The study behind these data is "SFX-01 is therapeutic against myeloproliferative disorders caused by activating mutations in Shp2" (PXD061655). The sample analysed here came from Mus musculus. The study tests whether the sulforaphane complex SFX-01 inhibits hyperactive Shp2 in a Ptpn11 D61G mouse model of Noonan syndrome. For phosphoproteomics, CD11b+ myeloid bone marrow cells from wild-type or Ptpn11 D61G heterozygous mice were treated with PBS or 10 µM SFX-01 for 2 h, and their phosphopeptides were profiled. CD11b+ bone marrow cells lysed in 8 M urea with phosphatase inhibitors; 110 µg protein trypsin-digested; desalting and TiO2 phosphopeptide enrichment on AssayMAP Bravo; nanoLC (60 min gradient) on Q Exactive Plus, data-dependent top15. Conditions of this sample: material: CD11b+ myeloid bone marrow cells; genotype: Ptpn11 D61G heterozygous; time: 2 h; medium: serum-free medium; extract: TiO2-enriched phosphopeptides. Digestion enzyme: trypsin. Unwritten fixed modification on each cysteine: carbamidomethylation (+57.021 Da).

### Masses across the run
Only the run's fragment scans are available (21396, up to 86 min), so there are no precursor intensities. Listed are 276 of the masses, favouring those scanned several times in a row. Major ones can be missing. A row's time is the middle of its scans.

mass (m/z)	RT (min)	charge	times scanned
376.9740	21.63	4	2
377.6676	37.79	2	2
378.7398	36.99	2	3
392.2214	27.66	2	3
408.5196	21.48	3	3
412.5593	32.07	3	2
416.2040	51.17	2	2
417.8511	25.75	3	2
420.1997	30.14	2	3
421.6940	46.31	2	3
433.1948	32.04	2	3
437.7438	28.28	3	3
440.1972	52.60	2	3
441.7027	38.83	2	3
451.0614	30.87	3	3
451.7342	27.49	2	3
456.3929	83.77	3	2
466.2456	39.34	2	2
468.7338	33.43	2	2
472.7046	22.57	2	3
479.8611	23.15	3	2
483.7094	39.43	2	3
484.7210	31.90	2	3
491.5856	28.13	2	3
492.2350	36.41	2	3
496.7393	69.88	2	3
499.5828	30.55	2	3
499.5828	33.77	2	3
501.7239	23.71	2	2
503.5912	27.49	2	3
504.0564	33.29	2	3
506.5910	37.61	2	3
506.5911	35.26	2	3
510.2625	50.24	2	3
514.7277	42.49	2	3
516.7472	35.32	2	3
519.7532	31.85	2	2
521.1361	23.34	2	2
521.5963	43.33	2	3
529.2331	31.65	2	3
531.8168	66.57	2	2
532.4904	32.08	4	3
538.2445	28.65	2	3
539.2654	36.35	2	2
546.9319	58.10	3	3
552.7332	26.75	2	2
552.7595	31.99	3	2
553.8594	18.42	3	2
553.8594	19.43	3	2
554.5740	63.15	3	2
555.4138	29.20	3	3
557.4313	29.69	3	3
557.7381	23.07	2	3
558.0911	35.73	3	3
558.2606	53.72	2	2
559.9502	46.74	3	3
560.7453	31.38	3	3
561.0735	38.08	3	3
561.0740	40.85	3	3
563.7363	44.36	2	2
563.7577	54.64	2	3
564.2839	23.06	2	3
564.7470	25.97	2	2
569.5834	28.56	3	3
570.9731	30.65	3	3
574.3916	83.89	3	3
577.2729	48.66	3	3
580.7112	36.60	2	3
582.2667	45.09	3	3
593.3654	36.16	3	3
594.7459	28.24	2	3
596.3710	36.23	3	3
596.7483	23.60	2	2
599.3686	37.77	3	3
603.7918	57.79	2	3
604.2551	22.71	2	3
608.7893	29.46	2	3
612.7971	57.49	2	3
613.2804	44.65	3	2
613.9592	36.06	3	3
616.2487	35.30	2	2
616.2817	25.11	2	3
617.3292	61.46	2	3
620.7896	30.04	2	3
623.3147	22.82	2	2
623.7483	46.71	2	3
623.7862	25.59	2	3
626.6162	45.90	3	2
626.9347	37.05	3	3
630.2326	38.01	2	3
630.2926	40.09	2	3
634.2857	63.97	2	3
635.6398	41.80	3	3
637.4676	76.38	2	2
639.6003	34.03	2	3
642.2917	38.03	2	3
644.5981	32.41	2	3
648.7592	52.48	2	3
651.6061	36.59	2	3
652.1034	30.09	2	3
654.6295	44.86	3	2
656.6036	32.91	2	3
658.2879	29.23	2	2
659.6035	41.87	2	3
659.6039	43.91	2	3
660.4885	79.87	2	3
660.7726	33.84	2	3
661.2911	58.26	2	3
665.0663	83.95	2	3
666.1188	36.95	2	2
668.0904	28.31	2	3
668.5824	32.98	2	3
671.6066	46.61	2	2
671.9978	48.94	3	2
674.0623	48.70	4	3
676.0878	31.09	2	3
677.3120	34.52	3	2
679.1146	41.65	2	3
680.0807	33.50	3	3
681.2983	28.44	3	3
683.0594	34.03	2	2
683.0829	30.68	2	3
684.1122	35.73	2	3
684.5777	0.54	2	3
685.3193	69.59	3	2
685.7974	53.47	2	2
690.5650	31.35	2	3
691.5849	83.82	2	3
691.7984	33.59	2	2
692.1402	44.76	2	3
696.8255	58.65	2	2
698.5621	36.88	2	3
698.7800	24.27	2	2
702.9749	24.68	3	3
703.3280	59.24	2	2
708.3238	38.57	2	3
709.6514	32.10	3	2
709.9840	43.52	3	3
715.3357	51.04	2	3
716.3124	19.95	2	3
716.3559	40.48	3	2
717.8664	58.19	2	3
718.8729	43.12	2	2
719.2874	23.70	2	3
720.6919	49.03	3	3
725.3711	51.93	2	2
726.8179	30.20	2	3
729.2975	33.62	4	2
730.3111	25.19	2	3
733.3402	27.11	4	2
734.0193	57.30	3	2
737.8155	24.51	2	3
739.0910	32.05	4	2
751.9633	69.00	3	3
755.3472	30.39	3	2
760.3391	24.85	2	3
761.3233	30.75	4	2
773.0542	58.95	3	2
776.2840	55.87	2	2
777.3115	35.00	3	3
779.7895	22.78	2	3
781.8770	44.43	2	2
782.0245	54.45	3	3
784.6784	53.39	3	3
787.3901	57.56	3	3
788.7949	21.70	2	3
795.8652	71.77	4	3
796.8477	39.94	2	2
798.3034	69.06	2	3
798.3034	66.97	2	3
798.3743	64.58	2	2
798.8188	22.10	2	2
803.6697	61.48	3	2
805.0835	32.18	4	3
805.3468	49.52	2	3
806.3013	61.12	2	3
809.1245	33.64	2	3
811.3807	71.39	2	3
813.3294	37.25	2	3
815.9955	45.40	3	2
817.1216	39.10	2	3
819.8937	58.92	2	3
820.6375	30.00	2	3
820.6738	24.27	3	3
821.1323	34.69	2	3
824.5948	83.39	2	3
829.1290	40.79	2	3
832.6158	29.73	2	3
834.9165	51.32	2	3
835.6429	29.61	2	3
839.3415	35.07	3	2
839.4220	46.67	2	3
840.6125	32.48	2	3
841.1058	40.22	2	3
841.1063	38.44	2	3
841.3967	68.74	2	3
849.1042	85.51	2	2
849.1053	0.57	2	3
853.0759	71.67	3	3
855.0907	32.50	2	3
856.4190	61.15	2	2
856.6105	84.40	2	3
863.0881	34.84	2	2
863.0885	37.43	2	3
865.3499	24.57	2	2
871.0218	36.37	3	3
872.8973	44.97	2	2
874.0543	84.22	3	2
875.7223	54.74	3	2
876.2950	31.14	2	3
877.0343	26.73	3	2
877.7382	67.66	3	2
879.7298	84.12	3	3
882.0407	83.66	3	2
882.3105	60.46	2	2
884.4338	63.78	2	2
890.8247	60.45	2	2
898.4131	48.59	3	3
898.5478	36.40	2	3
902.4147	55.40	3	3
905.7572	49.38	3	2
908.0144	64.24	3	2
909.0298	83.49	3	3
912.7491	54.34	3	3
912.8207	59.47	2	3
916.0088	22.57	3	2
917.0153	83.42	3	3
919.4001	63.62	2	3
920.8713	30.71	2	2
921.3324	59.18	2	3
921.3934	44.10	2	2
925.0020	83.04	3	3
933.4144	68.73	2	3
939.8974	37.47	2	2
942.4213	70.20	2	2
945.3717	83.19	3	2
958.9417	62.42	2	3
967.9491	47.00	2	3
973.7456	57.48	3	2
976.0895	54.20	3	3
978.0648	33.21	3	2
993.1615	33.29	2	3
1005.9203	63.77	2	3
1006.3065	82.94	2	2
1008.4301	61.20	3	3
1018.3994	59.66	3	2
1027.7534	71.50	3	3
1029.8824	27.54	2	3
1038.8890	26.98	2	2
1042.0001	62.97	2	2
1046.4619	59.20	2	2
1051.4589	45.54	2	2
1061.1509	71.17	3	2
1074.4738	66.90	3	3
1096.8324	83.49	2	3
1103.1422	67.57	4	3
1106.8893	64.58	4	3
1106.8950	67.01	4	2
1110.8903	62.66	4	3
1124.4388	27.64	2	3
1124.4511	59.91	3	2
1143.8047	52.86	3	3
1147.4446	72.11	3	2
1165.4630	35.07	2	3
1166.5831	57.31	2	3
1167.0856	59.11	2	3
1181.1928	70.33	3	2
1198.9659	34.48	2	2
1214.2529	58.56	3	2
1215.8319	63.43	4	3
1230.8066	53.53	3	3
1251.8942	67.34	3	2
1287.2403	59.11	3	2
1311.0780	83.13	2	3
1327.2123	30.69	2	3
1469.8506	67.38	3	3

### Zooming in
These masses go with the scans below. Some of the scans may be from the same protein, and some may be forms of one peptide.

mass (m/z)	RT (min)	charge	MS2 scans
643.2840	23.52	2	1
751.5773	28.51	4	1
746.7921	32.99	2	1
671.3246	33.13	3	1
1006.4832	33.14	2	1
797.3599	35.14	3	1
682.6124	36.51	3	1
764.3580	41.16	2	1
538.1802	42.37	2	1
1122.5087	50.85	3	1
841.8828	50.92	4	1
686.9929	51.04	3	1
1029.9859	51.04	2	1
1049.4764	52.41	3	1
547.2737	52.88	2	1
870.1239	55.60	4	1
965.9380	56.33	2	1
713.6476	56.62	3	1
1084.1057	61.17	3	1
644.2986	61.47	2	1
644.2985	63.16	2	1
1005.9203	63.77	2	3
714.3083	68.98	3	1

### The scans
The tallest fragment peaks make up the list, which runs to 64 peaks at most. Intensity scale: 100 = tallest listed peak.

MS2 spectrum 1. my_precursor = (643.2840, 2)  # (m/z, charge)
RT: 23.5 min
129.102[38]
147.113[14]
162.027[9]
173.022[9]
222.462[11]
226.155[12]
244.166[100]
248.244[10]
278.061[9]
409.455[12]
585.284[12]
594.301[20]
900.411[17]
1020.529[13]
Peak assignments: y_1 +K at 147.11, y_2 +P at 244.17, y_1-H2O at 129.10, y_2-H2O at 226.16, precursor-H3PO4++ at 594.30
Call: KGKPPS(+79.97)DT(+79.97)APK - possible

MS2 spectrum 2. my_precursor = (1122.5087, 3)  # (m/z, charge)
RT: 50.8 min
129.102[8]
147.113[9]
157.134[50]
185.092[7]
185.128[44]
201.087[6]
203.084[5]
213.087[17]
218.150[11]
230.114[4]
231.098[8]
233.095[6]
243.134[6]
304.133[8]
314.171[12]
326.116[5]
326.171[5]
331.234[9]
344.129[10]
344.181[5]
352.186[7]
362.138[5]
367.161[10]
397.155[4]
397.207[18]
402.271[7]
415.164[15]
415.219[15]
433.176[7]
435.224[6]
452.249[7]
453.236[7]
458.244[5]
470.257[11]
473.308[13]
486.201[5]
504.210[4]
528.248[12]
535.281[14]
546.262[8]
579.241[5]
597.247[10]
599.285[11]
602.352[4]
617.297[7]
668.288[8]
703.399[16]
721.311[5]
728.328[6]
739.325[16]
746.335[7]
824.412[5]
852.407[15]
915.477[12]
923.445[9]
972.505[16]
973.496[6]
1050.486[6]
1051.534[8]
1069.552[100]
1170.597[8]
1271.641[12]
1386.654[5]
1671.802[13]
Peak assignments: y_1 +K at 147.11, y_2 +A at 218.15, y_3 +L at 331.23, y_4 +A at 402.27, y_5 +A at 473.31, y_6 +E at 602.35, y_7 +T at 703.40, y_9 +PD at 915.48, y_9++ at 458.24, y_10 +G at 972.51, y_11 +P at 1069.55, y_11++ at 535.28, y_12 +T at 1170.60, y_13 +T at 1271.64, y_17 at 1671.80, b_2 +AL at 185.13, b_3 +E at 314.17, b_4 +T at 415.22, b_5 +M at 546.26, b_6 +A at 617.30, b_7 +E at 746.34, y_1-H2O at 129.10, y_11-H2O at 1051.53, b_4-H2O at 397.21, b_5-H2O at 528.25, b_6-H2O at 599.29, b_7-H2O at 728.33, a_2 at 157.13, internal PS at 185.09, internal AE at 201.09, internal MA at 203.08, internal PD at 213.09, internal QT at 230.11, internal ET at 231.10, internal TM at 233.10, internal LE at 243.13, internal TMA at 304.13, internal LET-H2O at 326.17, internal ETM-H2O at 344.13, internal LET at 344.18, internal ETM at 362.14, internal PGPD at 367.16, internal ETMA at 433.18, internal PGPDTE at 597.25
Call: ALETMAEQTTDVVHS(+79.97)PSTDTTPGPDTEAALAK isolated at M+1 - likely; ALETMAEQT(+79.97)TDVVHSPSTDTTPGPDTEAALAK isolated at M+1 - unlikely; ALETMAEQTT(+79.97)DVVHSPSTDTTPGPDTEAALAK isolated at M+1 - unlikely
The doubt is over which residue is modified.

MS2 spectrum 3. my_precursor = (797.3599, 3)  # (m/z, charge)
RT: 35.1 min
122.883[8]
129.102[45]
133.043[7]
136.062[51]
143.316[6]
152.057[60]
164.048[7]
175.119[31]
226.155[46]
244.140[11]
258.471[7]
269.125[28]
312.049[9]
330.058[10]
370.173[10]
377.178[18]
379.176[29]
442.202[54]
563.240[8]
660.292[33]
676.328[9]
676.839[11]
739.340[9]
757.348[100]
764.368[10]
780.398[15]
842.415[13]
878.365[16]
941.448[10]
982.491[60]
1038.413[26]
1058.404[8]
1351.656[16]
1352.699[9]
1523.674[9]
Peak assignments: y_1 +R at 175.12, y_3 +SD at 377.18, y_5 +GE at 563.24, y_6 +P at 660.29, y_7 +P at 757.35, y_7++ at 379.18, y_9 +PK at 982.49, y_13 at 1351.66, y_13++ at 676.33, b_2 +RS at 244.14, b_7 at 878.37, b_8 +C at 1038.41, y_7-H2O at 739.34, y_7-H2O++ at 370.17, b_4-H3PO4 at 442.20, b_7-H3PO4 at 780.40, precursor-H3PO4+++ at 764.37, internal PK at 226.16, internal PGN at 269.13, immonium C(cam) at 133.04
Call: RSS(+79.97)EPQLCPGNTPKPPGESDR isolated at M+1 - likely; RS(+79.97)SEPQLCPGNTPKPPGESDR isolated at M+1 - unlikely
The doubt is over which residue is modified.

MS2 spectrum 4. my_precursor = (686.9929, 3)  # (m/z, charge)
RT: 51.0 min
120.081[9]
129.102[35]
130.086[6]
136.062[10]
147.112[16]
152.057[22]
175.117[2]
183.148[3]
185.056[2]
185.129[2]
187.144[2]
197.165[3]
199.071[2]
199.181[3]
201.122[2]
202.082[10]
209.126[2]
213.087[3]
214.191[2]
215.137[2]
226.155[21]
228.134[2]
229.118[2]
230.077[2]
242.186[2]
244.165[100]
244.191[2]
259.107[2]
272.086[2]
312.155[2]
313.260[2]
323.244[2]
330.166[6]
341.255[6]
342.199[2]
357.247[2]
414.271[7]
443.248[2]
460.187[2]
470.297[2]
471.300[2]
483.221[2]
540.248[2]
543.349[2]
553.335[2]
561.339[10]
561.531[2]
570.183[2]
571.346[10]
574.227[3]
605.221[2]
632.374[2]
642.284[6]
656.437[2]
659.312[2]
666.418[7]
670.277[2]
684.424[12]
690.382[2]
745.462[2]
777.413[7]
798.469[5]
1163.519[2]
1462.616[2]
Peak assignments: y_1 +K at 147.11, y_2 +P at 244.17, y_3 +I at 357.25, y_4 +G at 414.27, y_5 +F at 561.34, y_6 +E at 690.38, y_7 +S at 777.41, b_2 +KI at 242.19, b_3 +V at 341.26, b_4 +E at 470.30, b_5 +T at 571.35, b_6 +I at 684.42, b_7 +N at 798.47, y_1-H2O at 129.10, y_1-NH3 at 130.09, y_2-H2O at 226.16, y_11-H3PO4 at 1163.52, b_3-H2O at 323.24, b_5-H2O at 553.34, b_6-H2O at 666.42, a_2 at 214.19, a_3 at 313.26, a_5 at 543.35, a_6 at 656.44, internal TI-CO at 187.14, internal VE-CO at 201.12, internal NS at 202.08, internal TI at 215.14, internal IN at 228.13, internal VE at 229.12, internal VET-H2O at 312.16, internal VET at 330.17, internal IVE at 342.20, internal IVET at 443.25, immonium F at 120.08
Call: KIVETINSDS(+79.97)DSEFGIPK - likely; KIVETINS(+79.97)DSDSEFGIPK - unlikely
The doubt is over which residue is modified.

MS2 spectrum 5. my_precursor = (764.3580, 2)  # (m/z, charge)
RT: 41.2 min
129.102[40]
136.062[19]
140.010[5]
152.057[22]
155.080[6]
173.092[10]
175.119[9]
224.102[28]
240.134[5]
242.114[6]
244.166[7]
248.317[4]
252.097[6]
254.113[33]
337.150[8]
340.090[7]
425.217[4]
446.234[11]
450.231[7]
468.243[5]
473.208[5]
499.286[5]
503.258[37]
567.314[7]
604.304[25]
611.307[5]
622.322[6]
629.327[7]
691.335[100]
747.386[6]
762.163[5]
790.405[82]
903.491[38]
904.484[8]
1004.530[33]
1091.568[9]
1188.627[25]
Peak assignments: y_1 +R at 175.12, y_4 +PSS at 446.23, y_5 +G at 503.26, y_6 +T at 604.30, y_7 +S at 691.34, y_8 +V at 790.41, y_9 +L at 903.49, y_10 +T at 1004.53, y_11 +S at 1091.57, y_12 +P at 1188.63, b_2 +AT at 173.09, b_3 +S(+79.97) at 340.09, y_13-H3PO4++ at 629.33, b_2-H2O at 155.08, b_3-H3PO4 at 242.11
Call: ATS(+79.97)PSTLVSTGPSSR - confident

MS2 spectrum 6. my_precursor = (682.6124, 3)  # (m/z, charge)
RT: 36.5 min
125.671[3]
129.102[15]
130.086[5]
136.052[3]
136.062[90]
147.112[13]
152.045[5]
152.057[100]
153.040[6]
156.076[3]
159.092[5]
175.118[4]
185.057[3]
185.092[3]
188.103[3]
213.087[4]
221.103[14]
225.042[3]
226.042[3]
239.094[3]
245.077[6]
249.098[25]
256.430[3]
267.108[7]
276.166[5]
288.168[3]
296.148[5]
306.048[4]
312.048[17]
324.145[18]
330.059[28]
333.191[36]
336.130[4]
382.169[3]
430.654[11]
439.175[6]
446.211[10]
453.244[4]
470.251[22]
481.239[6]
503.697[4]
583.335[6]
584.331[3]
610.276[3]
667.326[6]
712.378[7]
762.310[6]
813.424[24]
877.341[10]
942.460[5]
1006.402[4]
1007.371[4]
Peak assignments: y_1 +K at 147.11, y_2 +W at 333.19, y_3 +H at 470.25, y_4 +I at 583.34, y_5 +E at 712.38, y_6 +T at 813.42, y_7 +E at 942.46, b_2 +(-17.03)-QH at 249.10, b_3 +S at 336.13, b_7++ at 430.65, y_1-H2O at 129.10, y_1-NH3 at 130.09, b_4-H2O at 446.21, b_6-H3PO4++ at 324.15, b_7-H3PO4 at 762.31, b_8-H3PO4 at 877.34, b_8-H3PO4++ at 439.18, b_9-H3PO4++ at 503.70, a_2 at 221.10, internal TEIH at 481.24, immonium W at 159.09
Call: (-17.03)-QHSKS(+79.97)NDDEETEIHWK - probable; (-17.03)-QHS(+79.97)KSNDDEETEIHWK - unlikely
The doubt is over which residue is modified.

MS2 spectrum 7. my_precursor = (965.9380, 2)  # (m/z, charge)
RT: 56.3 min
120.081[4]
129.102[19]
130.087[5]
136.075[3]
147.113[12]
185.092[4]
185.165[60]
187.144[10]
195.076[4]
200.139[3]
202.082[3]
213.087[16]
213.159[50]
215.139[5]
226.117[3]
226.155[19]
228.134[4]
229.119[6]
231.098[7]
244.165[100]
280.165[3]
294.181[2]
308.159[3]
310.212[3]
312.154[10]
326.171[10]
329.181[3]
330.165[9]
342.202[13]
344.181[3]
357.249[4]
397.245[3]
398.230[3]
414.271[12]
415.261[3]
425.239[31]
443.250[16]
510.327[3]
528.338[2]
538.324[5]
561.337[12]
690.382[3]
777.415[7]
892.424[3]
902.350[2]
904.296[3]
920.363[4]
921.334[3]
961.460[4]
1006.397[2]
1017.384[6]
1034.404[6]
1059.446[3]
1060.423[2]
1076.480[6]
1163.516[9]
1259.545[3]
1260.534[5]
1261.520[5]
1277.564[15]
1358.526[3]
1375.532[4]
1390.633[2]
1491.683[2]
Peak assignments: y_1 +K at 147.11, y_2 +P at 244.17, y_3 +I at 357.25, y_4 +G at 414.27, y_5 +F at 561.34, y_6 +E at 690.38, y_7 +S at 777.42, y_9 +S(+79.97)D at 1059.45, y_12 +NSD at 1375.53, b_2 +IV at 213.16, b_3 +E at 342.20, b_4 +T at 443.25, y_1-H2O at 129.10, y_1-NH3 at 130.09, y_2-H2O at 226.16, y_4-NH3 at 397.25, y_9-H3PO4 at 961.46, y_10-H3PO4 at 1076.48, y_11-H3PO4 at 1163.52, y_12-H3PO4 at 1277.56, y_12-NH3 at 1358.53, y_14-H3PO4 at 1491.68, b_4-H2O at 425.24, b_5-H2O at 538.32, a_2 at 185.17, internal TI-CO at 187.14, internal IN-CO at 200.14, internal NS at 202.08, internal ET-H2O at 213.09, internal TI at 215.14, internal IN at 228.13, internal VE at 229.12, internal ET at 231.10, internal VET-H2O at 312.15, internal ETI-H2O at 326.17, internal TIN at 329.18, internal VET at 330.17, internal ETI at 344.18, immonium F at 120.08
Call: IVETINSDS(+79.97)DSEFGIPK - probable

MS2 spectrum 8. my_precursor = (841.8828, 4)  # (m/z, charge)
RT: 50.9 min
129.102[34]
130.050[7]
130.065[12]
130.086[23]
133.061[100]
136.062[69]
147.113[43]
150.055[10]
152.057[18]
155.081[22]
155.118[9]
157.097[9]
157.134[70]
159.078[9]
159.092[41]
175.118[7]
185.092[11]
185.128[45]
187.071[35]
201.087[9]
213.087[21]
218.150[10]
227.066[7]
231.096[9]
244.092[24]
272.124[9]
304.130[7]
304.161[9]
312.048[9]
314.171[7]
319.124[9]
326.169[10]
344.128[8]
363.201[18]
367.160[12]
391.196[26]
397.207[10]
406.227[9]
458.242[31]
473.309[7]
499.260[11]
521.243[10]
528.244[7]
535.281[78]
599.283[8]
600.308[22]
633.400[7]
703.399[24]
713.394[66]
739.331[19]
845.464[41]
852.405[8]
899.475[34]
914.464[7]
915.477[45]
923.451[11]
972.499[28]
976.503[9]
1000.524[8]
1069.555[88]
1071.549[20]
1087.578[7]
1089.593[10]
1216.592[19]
Peak assignments: y_1 +K at 147.11, y_2 +A at 218.15, y_5 +AAL at 473.31, y_7 +TE at 703.40, y_9 +PD at 915.48, y_9++ at 458.24, y_10 +G at 972.50, y_11 +P at 1069.56, y_11++ at 535.28, b_2 +AL at 185.13, b_3 +E at 314.17, y_1-H2O at 129.10, y_1-NH3 at 130.09, b_4-H2O at 397.21, b_5-H2O at 528.24, b_6-H2O at 599.28, a_2 at 157.13, internal EAA at 272.12, internal TMA at 304.13, internal PGPD at 367.16
Call: ALETMAEQTTDVVHS(+79.97)PSTDTTPGPDTEAALAK - possible; ALET(+79.97)MAEQTTDVVHSPSTDTTPGPDTEAALAK - unlikely; ALETMAEQTTDVVHSPS(+79.97)TDTTPGPDTEAALAK - unlikely; ALETMAEQT(+79.97)TDVVHSPSTDTTPGPDTEAALAK - unlikely
The doubt is over which residue is modified.

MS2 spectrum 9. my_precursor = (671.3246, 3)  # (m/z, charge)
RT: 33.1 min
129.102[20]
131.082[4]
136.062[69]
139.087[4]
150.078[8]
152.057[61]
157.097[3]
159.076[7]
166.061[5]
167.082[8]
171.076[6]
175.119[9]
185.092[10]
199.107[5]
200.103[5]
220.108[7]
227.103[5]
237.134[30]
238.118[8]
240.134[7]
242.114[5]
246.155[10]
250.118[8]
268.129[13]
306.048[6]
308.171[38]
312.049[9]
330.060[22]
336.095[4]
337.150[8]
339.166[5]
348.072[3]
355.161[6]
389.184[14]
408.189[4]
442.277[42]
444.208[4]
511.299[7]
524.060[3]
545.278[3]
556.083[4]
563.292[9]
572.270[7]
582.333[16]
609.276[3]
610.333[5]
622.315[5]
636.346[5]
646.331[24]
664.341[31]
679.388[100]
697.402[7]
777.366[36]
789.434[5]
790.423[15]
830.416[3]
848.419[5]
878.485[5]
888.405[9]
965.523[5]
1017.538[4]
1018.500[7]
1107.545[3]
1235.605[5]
Peak assignments: y_1 +R at 175.12, y_2 +A at 246.16, y_4 +PV at 442.28, y_5 +S(+79.97) at 609.28, y_7 +PA at 777.37, y_7++ at 389.18, b_2 +VH at 237.13, b_3 +A at 308.17, b_6 +PSA at 563.29, b_7 +T at 664.34, b_9 +PS at 848.42, b_12 +TSA at 1107.55, b_13 +Q at 1235.61, y_5-H3PO4 at 511.30, y_6-H3PO4 at 582.33, y_7-H3PO4 at 679.39, y_8-H2O++ at 444.21, y_9-H3PO4 at 878.49, y_10-H3PO4 at 965.52, b_6-H2O at 545.28, b_7-H2O at 646.33, b_9-H2O at 830.42, b_11-H2O at 1018.50, a_7 at 636.35, internal SA-CO at 131.08, internal PS-CO at 157.10, internal SA at 159.08, internal PS-H2O at 167.08, internal PS at 185.09, internal TP at 199.11, internal AQ at 200.10, internal PAS(+79.97) at 336.10, internal PSTSAQ at 572.27
Call: VHAPSATPSTSAQPAS(+79.97)PVAR - confident

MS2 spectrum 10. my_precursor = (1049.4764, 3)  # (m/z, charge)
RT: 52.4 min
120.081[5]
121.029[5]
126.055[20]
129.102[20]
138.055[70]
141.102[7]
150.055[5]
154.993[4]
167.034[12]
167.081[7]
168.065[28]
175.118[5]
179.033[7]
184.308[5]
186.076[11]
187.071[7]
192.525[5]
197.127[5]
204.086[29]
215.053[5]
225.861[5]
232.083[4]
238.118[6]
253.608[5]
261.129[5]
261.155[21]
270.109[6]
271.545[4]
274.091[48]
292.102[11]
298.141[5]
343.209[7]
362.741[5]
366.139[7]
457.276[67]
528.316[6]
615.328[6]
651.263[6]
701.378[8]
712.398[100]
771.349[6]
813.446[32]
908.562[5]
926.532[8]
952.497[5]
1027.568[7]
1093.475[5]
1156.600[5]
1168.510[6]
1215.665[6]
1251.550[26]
Peak assignments: y_2 +NK at 261.16, y_4 +PV at 457.28, y_5 +A at 528.32, y_7 +PS at 712.40, y_8 +T at 813.45, y_9 +L at 926.53, y_10 +T at 1027.57, y_11 +E at 1156.60, b_10 at 1168.51, y_1-H2O at 129.10, b_9-H2O at 1093.48, b_11-H3PO4 at 1251.55, internal EG at 187.07, internal PV at 197.13, internal PAE at 298.14, immonium F at 120.08
Call: KVEFDEEFSGT(+79.97)PAEGTGEETLTPSAPVNK - likely; KVEFDEEFSGTPAEGT(+79.97)GEETLTPSAPVNK - unlikely; KVEFDEEFS(+79.97)GTPAEGTGEETLTPSAPVNK - unlikely
The doubt is over which residue is modified.

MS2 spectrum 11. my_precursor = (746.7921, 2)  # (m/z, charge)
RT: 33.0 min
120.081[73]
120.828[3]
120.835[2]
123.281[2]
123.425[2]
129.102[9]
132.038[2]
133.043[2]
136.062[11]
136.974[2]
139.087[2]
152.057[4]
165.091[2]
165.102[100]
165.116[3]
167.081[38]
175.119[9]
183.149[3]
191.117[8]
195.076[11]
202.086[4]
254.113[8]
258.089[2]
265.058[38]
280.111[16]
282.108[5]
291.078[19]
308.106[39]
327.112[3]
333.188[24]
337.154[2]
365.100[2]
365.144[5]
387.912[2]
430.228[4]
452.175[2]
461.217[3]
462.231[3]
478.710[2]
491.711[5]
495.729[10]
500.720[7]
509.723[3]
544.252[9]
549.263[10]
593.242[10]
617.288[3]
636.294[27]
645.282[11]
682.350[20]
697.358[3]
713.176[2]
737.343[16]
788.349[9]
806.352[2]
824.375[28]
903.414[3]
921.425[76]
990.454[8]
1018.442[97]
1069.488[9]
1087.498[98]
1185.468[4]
Peak assignments: y_1 +R at 175.12, y_3 +GT at 333.19, y_4 +E at 462.23, y_5 +S at 549.26, y_6 +S at 636.29, y_7 +T at 737.34, y_8 +S at 824.38, y_9 +P at 921.43, y_9++ at 461.22, y_11 +PS(+79.97) at 1185.47, y_11++ at 593.24, b_2 +FC at 308.11, y_9-H2O at 903.41, y_10-H3PO4 at 990.45, y_10-H3PO4++ at 495.73, y_11-H3PO4 at 1087.50, y_11-H3PO4++ at 544.25, a_2 at 280.11, internal CP at 258.09, internal PS(+79.97) at 265.06, immonium F at 120.08, immonium C(cam) at 133.04
Call: FCPS(+79.97)PSTSSEGTR - confident

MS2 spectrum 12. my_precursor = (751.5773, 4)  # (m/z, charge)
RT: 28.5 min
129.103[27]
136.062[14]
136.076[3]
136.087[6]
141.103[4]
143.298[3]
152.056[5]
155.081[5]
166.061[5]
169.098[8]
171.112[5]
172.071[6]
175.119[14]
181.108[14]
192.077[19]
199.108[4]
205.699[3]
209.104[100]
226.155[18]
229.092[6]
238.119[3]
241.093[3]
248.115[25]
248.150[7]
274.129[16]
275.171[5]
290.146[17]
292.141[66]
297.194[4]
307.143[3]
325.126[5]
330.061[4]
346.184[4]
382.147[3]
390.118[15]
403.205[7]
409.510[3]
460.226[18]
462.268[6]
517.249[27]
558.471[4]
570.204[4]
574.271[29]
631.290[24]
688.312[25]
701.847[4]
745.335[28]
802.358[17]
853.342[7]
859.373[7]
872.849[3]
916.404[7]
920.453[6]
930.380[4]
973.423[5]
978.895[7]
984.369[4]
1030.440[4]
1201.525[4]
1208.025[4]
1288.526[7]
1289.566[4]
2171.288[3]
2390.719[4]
Peak assignments: y_1 +R at 175.12, y_4 +GGG at 346.18, y_5 +G at 403.21, y_6 +G at 460.23, y_7 +G at 517.25, y_8 +G at 574.27, y_9 +G at 631.29, y_10 +G at 688.31, y_11 +G at 745.34, y_12 +G at 802.36, y_13 +G at 859.37, y_14 +G at 916.40, y_15 +G at 973.42, y_16 +G at 1030.44, y_20 at 1288.53, b_2 +AH at 209.10, b_3 +T(+79.97) at 390.12, b_3-H3PO4 at 292.14, b_5-H2O at 570.20, b_9-H3PO4 at 920.45, a_2 at 181.11, internal PG at 155.08, internal GI at 171.11, internal GGG at 172.07, internal PT at 199.11, internal GGGG at 229.09, immonium Y at 136.08
Call: AHT(+79.97)PTPGIYM(+15.99)GRPTHSGGGGGGGGGGGGGGGGGGR isolated at M+2 - confident

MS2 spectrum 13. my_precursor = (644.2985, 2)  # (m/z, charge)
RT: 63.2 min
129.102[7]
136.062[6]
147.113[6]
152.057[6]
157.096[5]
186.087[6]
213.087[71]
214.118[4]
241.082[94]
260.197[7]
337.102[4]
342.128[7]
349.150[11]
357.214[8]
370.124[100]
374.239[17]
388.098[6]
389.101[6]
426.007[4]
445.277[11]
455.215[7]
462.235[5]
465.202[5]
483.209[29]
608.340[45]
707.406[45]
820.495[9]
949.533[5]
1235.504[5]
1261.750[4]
Peak assignments: y_1 +K at 147.11, y_2 +L at 260.20, y_3 +N at 374.24, y_4 +A at 445.28, y_5 +Y at 608.34, y_6 +V at 707.41, y_7 +I at 820.50, y_8 +E at 949.53, y_1-H2O at 129.10, y_3-NH3 at 357.21, b_2-H3PO4 at 241.08, b_3-H3PO4 at 370.12, b_4-H3PO4 at 483.21, internal AN at 186.09, internal YAN at 349.15, internal YANL at 462.24
Call: (+42.01)-S(+79.97)EEIVYANLK - confident

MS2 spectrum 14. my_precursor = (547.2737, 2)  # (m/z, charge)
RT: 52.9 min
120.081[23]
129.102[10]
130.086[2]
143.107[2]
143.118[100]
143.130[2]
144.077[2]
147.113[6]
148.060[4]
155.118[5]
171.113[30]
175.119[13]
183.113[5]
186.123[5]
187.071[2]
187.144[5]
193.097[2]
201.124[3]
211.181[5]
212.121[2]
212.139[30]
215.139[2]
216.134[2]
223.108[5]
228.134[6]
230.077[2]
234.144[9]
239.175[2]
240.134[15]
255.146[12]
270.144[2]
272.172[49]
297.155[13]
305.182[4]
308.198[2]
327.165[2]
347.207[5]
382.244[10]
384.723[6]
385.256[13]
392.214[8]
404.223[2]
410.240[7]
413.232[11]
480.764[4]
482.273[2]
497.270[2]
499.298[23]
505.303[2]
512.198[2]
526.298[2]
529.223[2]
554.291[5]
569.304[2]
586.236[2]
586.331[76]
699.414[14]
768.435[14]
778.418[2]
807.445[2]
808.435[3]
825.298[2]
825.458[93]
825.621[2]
Peak assignments: y_1 +R at 175.12, y_2 +P at 272.17, y_3 +L at 385.26, y_4 +N at 499.30, y_5 +S at 586.33, y_6 +L at 699.41, b_2 +GL at 171.11, b_3 +G at 228.13, y_2-NH3 at 255.15, y_4-NH3 at 482.27, y_5-NH3 at 569.30, y_7-H3PO4 at 768.44, y_7-H3PO4++ at 384.72, y_8-H3PO4 at 825.46, y_8-H3PO4++ at 413.23, b_4-H3PO4 at 297.16, b_5-H3PO4 at 410.24, b_6-H3PO4 at 497.27, a_2 at 143.12, internal LS-H2O at 183.11, internal LS at 201.12
Call: GLGS(+79.97)LSNLPR - confident

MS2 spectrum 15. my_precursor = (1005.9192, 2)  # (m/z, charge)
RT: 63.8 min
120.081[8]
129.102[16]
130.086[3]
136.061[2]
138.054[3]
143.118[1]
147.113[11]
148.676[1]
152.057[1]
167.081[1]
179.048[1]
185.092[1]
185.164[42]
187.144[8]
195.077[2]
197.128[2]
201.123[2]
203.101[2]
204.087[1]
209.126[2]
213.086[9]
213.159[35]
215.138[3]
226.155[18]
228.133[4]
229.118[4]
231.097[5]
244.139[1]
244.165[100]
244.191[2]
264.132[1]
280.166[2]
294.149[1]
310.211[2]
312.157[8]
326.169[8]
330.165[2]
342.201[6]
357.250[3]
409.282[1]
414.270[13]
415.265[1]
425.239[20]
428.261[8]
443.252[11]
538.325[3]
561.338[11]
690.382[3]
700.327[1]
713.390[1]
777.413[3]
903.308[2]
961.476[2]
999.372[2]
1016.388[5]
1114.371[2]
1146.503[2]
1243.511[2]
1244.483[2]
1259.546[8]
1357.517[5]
Compared with scan 7, the neutral mass is about 79.96 Da heavier. The peaks in common include scan 7's b_4, y_1, y_2, y_3, y_4, y_5, y_6 and y_7.
Peak assignments: y_1 +K at 147.11, y_2 +P at 244.17, y_3 +I at 357.25, y_4 +G at 414.27, y_5 +F at 561.34, y_6 +E at 690.38, y_7 +S at 777.41, b_2 +IV at 213.16, b_3 +E at 342.20, b_4 +T at 443.25, y_1-H2O at 129.10, y_1-NH3 at 130.09, y_2-H2O at 226.16, y_12-H3PO4 at 1357.52, b_4-H2O at 425.24, b_5-H2O at 538.33, a_2 at 185.16, internal TI-CO at 187.14, internal TI-H2O at 197.13, internal VE-CO at 201.12, internal ET-CO at 203.10, internal ET-H2O at 213.09, internal TI at 215.14, internal IN at 228.13, internal VE at 229.12, internal ET at 231.10, internal VET-H2O at 312.16, internal VET at 330.17, immonium F at 120.08
Call: IVETINS(+79.97)DS(+79.97)DSEFGIPK - probable

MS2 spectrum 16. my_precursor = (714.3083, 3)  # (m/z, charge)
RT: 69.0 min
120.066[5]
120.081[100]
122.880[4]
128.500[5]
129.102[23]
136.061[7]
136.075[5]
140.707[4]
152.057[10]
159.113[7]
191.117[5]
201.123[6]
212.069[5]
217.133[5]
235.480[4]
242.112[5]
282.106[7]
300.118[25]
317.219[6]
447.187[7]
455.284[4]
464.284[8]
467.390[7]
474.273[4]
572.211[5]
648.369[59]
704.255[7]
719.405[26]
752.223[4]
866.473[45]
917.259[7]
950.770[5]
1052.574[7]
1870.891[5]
Peak assignments: y_3 +GLK at 317.22, y_3++ at 159.11, y_4 +F at 464.28, y_6 +PS at 648.37, y_7 +A at 719.41, y_8 +F at 866.47, y_10 +SV at 1052.57, b_7 at 917.26, y_1-H2O at 129.10, y_9-H2O++ at 474.27, b_6-H3PO4 at 704.26, immonium F at 120.08
Call: FDS(+79.97)NEEDTASVFAPSFGLK - likely; FDSNEEDT(+79.97)ASVFAPSFGLK - unlikely
The doubt is over which residue is modified.

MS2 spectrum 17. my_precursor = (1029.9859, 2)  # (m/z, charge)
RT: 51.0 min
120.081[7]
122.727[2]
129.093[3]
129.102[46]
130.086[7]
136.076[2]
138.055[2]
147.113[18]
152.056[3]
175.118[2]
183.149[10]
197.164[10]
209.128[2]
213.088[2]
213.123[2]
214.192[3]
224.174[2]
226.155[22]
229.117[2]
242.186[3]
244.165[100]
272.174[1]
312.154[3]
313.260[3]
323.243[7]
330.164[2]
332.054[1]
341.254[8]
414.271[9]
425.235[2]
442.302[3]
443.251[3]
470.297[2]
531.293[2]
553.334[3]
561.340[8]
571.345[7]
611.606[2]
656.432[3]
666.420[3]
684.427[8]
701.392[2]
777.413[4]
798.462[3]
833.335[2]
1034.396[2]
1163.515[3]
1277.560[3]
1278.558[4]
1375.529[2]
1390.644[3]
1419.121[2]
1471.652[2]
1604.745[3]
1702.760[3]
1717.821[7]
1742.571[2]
Peak assignments: y_1 +K at 147.11, y_2 +P at 244.17, y_4 +GI at 414.27, y_5 +F at 561.34, y_7 +SE at 777.41, y_12 at 1375.53, b_2 +KI at 242.19, b_3 +V at 341.25, b_4 +E at 470.30, b_5 +T at 571.35, b_6 +I at 684.43, y_1-H2O at 129.10, y_1-NH3 at 130.09, y_2-H2O at 226.16, y_11-H3PO4 at 1163.52, y_12-H3PO4 at 1277.56, y_13-H3PO4 at 1390.64, b_2-H2O at 224.17, b_3-H2O at 323.24, b_5-H2O at 553.33, b_6-H2O at 666.42, b_15-H3PO4 at 1604.75, b_16-H3PO4 at 1717.82, a_2 at 214.19, a_3 at 313.26, a_4 at 442.30, a_6 at 656.43, internal VE at 229.12, internal VET-H2O at 312.15, internal VET at 330.16, internal IVET at 443.25, immonium F at 120.08, y_12-H3PO4 iso1 at 1278.56
Call: KIVETINS(+79.97)DSDSEFGIPK - possible; KIVETINSDS(+79.97)DSEFGIPK - possible
The doubt is over which residue is modified.

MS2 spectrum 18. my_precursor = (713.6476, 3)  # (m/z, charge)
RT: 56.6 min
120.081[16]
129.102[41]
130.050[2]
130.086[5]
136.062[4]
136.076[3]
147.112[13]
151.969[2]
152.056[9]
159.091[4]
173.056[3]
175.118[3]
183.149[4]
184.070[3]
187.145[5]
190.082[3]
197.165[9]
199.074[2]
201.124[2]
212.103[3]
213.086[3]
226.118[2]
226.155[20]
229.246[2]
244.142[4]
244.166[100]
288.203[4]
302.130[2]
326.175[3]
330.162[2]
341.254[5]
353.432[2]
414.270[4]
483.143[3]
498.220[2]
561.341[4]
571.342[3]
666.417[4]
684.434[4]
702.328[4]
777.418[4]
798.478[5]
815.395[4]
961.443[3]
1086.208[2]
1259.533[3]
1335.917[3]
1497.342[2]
Against scan 15, this peptide measures about 128.10 Da heavier. Recurring here: scan 15's y_1, y_2, y_4, y_5 and y_7. Moved by the same mass: that scan's b_2 to 341.25 (b_3 here), b_4 to 571.34 (b_5 here).
Peak assignments: y_1 +K at 147.11, y_2 +P at 244.17, y_4 +GI at 414.27, y_5 +F at 561.34, y_7 +SE at 777.42, b_3 +KIV at 341.25, b_5 +ET at 571.34, b_6 +I at 684.43, b_7 +N at 798.48, y_1-H2O at 129.10, y_1-NH3 at 130.09, y_2-H2O at 226.16, b_6-H2O at 666.42, immonium F at 120.08
Call: KIVETINS(+79.97)DS(+79.97)DSEFGIPK - likely; KIVETINSDS(+79.97)DS(+79.97)EFGIPK - unlikely; KIVETINS(+79.97)DSDS(+79.97)EFGIPK - unlikely
The doubt is over which residue is modified.

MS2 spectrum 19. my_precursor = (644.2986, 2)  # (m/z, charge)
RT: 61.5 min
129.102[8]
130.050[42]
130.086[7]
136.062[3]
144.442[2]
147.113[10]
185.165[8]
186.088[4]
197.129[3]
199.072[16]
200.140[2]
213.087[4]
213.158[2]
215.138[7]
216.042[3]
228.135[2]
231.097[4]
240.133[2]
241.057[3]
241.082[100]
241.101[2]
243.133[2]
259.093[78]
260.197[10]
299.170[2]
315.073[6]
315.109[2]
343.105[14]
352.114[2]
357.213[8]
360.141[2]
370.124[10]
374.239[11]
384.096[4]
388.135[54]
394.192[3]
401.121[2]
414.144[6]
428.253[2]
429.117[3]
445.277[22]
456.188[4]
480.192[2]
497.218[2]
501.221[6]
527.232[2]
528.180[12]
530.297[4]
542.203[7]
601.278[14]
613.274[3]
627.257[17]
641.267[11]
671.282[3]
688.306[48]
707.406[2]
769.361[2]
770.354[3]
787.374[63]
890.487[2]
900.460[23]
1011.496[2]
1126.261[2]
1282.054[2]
The same precursor as scan 13, but 2 min earlier. A modification may sit on another residue here, which would move the fragments between the two sites. Shared peaks include scan 13's y_1, y_2, y_3 and y_4.
Peak assignments: y_1 +K at 147.11, y_2 +L at 260.20, y_3 +N at 374.24, y_4 +A at 445.28, y_5 +Y(+79.97) at 688.31, y_6 +V at 787.37, y_6++ at 394.19, y_7 +I at 900.46, b_1 +(+42.01)-S at 130.05, b_2 +E at 259.09, b_3 +E at 388.14, b_4 +I at 501.22, y_1-H2O at 129.10, y_1-NH3 at 130.09, y_3-NH3 at 357.21, y_4-NH3 at 428.25, y_5-NH3 at 671.28, y_6-NH3 at 770.35, y_8-H2O at 1011.50, b_2-H2O at 241.08, b_3-H2O at 370.12, a_2 at 231.10, a_3 at 360.14, internal IV-CO at 185.17, internal AN at 186.09, internal NL-CO at 200.14, internal IV at 213.16, internal EI-CO at 215.14, internal NL at 228.14, internal EI at 243.13, internal ANL at 299.17, internal Y(+79.97)A at 315.07, internal VY(+79.97)-CO at 315.11, internal VY(+79.97) at 343.11, internal VY(+79.97)A at 414.14, internal Y(+79.97)AN at 429.12, internal IVY(+79.97) at 456.19, internal Y(+79.97)ANL at 542.20, immonium Y(ph) at 216.04
Call: (+42.01)-SEEIVY(+79.97)ANLK - confident

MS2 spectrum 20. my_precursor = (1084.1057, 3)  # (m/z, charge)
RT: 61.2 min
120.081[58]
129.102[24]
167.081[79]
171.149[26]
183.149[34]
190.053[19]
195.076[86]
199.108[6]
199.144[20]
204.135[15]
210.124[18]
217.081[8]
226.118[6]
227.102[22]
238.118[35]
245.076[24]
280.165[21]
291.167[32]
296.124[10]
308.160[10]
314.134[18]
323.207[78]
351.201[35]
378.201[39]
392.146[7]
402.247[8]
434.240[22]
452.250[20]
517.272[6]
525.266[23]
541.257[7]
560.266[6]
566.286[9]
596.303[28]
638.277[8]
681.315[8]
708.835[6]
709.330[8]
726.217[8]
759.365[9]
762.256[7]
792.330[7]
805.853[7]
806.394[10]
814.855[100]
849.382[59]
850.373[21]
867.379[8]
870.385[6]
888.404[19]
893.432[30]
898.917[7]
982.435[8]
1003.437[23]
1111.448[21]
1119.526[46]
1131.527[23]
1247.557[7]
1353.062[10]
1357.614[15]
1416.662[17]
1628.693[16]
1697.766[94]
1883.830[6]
Peak assignments: y_2 +GK at 204.14, y_3 +S at 291.17, y_4 +S at 378.20, y_5 +F at 525.27, y_6 +A at 596.30, y_7 +Y at 759.37, y_8 +E at 888.40, y_9 +D at 1003.44, y_10 +K at 1131.53, y_13 +GLD at 1416.66, y_13++ at 708.84, y_1-H2O at 129.10, y_8-H2O at 870.39, y_16-H3PO4 at 1697.77, y_16-H3PO4++ at 849.38, y_17-H3PO4++ at 898.92, b_3-H3PO4 at 238.12, b_4-H3PO4 at 351.20, b_5-H3PO4 at 452.25, b_6-H3PO4 at 566.29, b_7-H3PO4 at 681.32, b_9-H3PO4 at 867.38, b_11-H3PO4 at 1111.45, internal ED-CO at 217.08, internal ED at 245.08, internal DEF at 392.15, internal PITND at 541.26, immonium F at 120.08
Call: AS(+79.97)PITNDGEDEFVPS(+79.97)DGLDKDEYAFSSGK - probable

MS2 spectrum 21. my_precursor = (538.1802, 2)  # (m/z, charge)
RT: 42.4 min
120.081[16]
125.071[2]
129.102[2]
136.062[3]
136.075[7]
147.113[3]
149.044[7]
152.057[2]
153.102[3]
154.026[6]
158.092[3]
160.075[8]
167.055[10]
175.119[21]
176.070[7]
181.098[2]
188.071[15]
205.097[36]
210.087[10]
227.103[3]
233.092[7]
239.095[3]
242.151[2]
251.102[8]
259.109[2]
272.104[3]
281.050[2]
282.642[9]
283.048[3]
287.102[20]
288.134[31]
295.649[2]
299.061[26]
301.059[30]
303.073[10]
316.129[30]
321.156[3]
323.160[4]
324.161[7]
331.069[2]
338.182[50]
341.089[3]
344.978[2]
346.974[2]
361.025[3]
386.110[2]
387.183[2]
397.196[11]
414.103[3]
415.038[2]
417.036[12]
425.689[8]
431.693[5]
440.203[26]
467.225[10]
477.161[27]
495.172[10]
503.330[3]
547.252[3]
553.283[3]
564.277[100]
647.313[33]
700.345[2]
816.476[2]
Peak assignments: y_1 +R at 175.12, y_2 +Y at 338.18, y_3 +E at 467.23, y_4 +P at 564.28, y_4++ at 282.64, b_2 +S(+79.97)Y at 331.07, y_1-NH3 at 158.09, y_2-NH3 at 321.16, y_4-NH3 at 547.25, y_5-H3PO4 at 647.31, y_5-H3PO4++ at 324.16, b_2-H3PO4 at 233.09, b_3-H3PO4 at 414.10, a_2 at 303.07, immonium Y at 136.08
Call: S(+79.97)YT(+79.97)PEYR - confident

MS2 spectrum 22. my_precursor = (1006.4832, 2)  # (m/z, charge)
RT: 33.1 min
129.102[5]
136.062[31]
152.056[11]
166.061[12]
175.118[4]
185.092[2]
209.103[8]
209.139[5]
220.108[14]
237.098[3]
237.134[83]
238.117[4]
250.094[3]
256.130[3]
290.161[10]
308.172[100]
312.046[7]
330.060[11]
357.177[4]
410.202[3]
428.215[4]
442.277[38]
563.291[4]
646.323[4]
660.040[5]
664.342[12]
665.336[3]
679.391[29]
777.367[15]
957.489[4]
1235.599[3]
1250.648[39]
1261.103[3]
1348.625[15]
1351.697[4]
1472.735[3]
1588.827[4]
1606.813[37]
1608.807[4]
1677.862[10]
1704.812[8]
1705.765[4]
Same neutral mass as scan 9, in a different charge state and at about the same time. The peaks in common include scan 9's b_2, b_3, b_6, b_7, b_13, y_1, y_4 and y_7.
Peak assignments: y_1 +R at 175.12, y_4 +PVA at 442.28, y_7 +PAS(+79.97) at 777.37, y_13 at 1348.63, y_17 at 1704.81, b_2 +VH at 237.13, b_3 +A at 308.17, b_6 +PSA at 563.29, b_7 +T at 664.34, b_13 at 1235.60, y_7-H3PO4 at 679.39, y_13-H3PO4 at 1250.65, y_14-H3PO4 at 1351.70, y_17-H3PO4 at 1606.81, y_18-H3PO4 at 1677.86, b_3-H2O at 290.16, b_7-H2O at 646.32, a_2 at 209.14, precursor-H3PO4++ at 957.49, internal PS at 185.09, internal HA at 209.10, internal APS-H2O at 238.12, internal APS at 256.13, internal PSAT at 357.18
Call: VHAPSATPSTSAQPAS(+79.97)PVAR - probable

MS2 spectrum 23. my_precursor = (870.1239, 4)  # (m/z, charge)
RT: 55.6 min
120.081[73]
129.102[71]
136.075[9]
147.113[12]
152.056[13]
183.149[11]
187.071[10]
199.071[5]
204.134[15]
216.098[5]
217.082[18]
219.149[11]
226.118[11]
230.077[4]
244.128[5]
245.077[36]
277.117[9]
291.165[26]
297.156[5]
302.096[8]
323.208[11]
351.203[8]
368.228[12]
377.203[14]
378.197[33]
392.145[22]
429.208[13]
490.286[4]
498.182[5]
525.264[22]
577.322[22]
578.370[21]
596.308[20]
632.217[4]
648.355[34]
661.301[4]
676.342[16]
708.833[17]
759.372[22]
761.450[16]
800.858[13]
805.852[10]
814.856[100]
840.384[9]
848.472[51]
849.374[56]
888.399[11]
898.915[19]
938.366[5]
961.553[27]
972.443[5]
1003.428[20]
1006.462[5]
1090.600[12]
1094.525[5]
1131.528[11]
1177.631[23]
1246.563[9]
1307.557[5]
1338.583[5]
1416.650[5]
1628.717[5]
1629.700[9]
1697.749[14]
Compared with scan 20, the neutral mass is about 227.17 Da heavier. Recurring here: scan 20's y_5, y_6, y_7, y_8, y_9, y_10, y_13 and y_13++.
Peak assignments: y_1 +K at 147.11, y_2 +G at 204.13, y_3 +S at 291.17, y_4 +S at 378.20, y_5 +F at 525.26, y_6 +A at 596.31, y_7 +Y at 759.37, y_8 +E at 888.40, y_9 +D at 1003.43, y_10 +K at 1131.53, y_11 +D at 1246.56, y_13 +GL at 1416.65, y_13++ at 708.83, b_6 at 676.34, b_9 +TND at 1006.46, b_12 +GED at 1307.56, y_1-H2O at 129.10, y_15-H3PO4++ at 800.86, y_16-H3PO4 at 1697.75, y_16-H3PO4++ at 849.37, y_17-H3PO4++ at 898.92, y_18-H3PO4++ at 972.44, b_4-H3PO4 at 368.23, b_6-H3PO4 at 578.37, internal GE at 187.07, internal TN at 216.10, internal ED-CO at 217.08, internal ND at 230.08, internal DK at 244.13, internal ED at 245.08, internal EF at 277.12, internal DGE at 302.10, internal DEF at 392.15, immonium F at 120.08, immonium Y at 136.08
Call: VKAS(+79.97)PITNDGEDEFVPS(+79.97)DGLDKDEYAFSSGK - confident

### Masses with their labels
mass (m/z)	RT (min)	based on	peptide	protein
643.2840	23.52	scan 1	KGKPPS(+79.97)DT(+79.97)APK (uncertain)	Top2b, if the peptide is right
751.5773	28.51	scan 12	AHT(+79.97)PTPGIYM(+15.99)GRPTHSGGGGGGGGGGGGGGGGGGR isolated at M+2	a variant or close relative of Tra2a
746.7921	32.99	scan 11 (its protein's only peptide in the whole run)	FCPS(+79.97)PSTSSEGTR	Dck (rests on one peptide)
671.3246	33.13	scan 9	VHAPSATPSTSAQPAS(+79.97)PVAR	Sh2d3c
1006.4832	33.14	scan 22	VHAPSATPSTSAQPAS(+79.97)PVAR	Sh2d3c
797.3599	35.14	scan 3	RSS(+79.97)EPQLCPGNTPKPPGESDR isolated at M+1 (site uncertain)	Sh2d3c
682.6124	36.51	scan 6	(-17.03)-QHSKS(+79.97)NDDEETEIHWK (site uncertain)	Tasor
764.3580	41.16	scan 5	ATS(+79.97)PSTLVSTGPSSR	Map4
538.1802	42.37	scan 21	S(+79.97)YT(+79.97)PEYR	Tra2a
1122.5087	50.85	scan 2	ALETMAEQTTDVVHS(+79.97)PSTDTTPGPDTEAALAK isolated at M+1 (site uncertain)	Map4
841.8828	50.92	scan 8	ALETMAEQTTDVVHS(+79.97)PSTDTTPGPDTEAALAK (only a guess)	Map4, if the peptide is right
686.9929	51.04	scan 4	KIVETINSDS(+79.97)DSEFGIPK (site uncertain)	Top2b
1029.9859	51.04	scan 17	KIVETINS(+79.97)DSDSEFGIPK (site uncertain)	Top2b
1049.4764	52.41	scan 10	KVEFDEEFSGT(+79.97)PAEGTGEETLTPSAPVNK (site uncertain)	Top2b
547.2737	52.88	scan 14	GLGS(+79.97)LSNLPR	Sh2d3c
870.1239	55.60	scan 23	VKAS(+79.97)PITNDGEDEFVPS(+79.97)DGLDKDEYAFSSGK	Top2b
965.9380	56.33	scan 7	IVETINSDS(+79.97)DSEFGIPK	Top2b
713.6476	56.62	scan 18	KIVETINS(+79.97)DS(+79.97)DSEFGIPK (site uncertain)	Top2b
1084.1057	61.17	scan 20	AS(+79.97)PITNDGEDEFVPS(+79.97)DGLDKDEYAFSSGK	Top2b
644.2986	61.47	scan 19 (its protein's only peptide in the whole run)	(+42.01)-SEEIVY(+79.97)ANLK	Clec12a (rests on one peptide)
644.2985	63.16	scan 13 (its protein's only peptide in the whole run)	(+42.01)-S(+79.97)EEIVYANLK	Clec12a (rests on one peptide)
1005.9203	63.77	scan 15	IVETINS(+79.97)DS(+79.97)DSEFGIPK	Top2b
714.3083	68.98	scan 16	FDS(+79.97)NEEDTASVFAPSFGLK (site uncertain)	Top2b

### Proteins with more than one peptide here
- Scans 2 and 5: 2 peptides of Microtubule-associated protein 4 (Map4, P27546). These scans cover residues 240-271 and 783-797 of its 1125 residues. Scan 8 may belong here too.
- Scans 3, 9, 14 and 22: 3 peptides of SH2 domain-containing protein 3C (Sh2d3c, Q9QZS8). These scans cover residues 19-28 and 420-460 of its 854 residues.
- Scans 4, 7, 10, 15, 16, 17, 18, 20 and 23: 6 peptides of DNA topoisomerase 2-beta (Top2b, Q64511). These scans cover residues 1259-1287, 1384-1414, 1451-1469 and 1502-1519 of its 1612 residues. Scan 1 may belong here too.
- Scans 12 and 21: 2 peptides of Transformer-2 protein homolog alpha (Tra2a, Q6PFR5) or of its close relatives.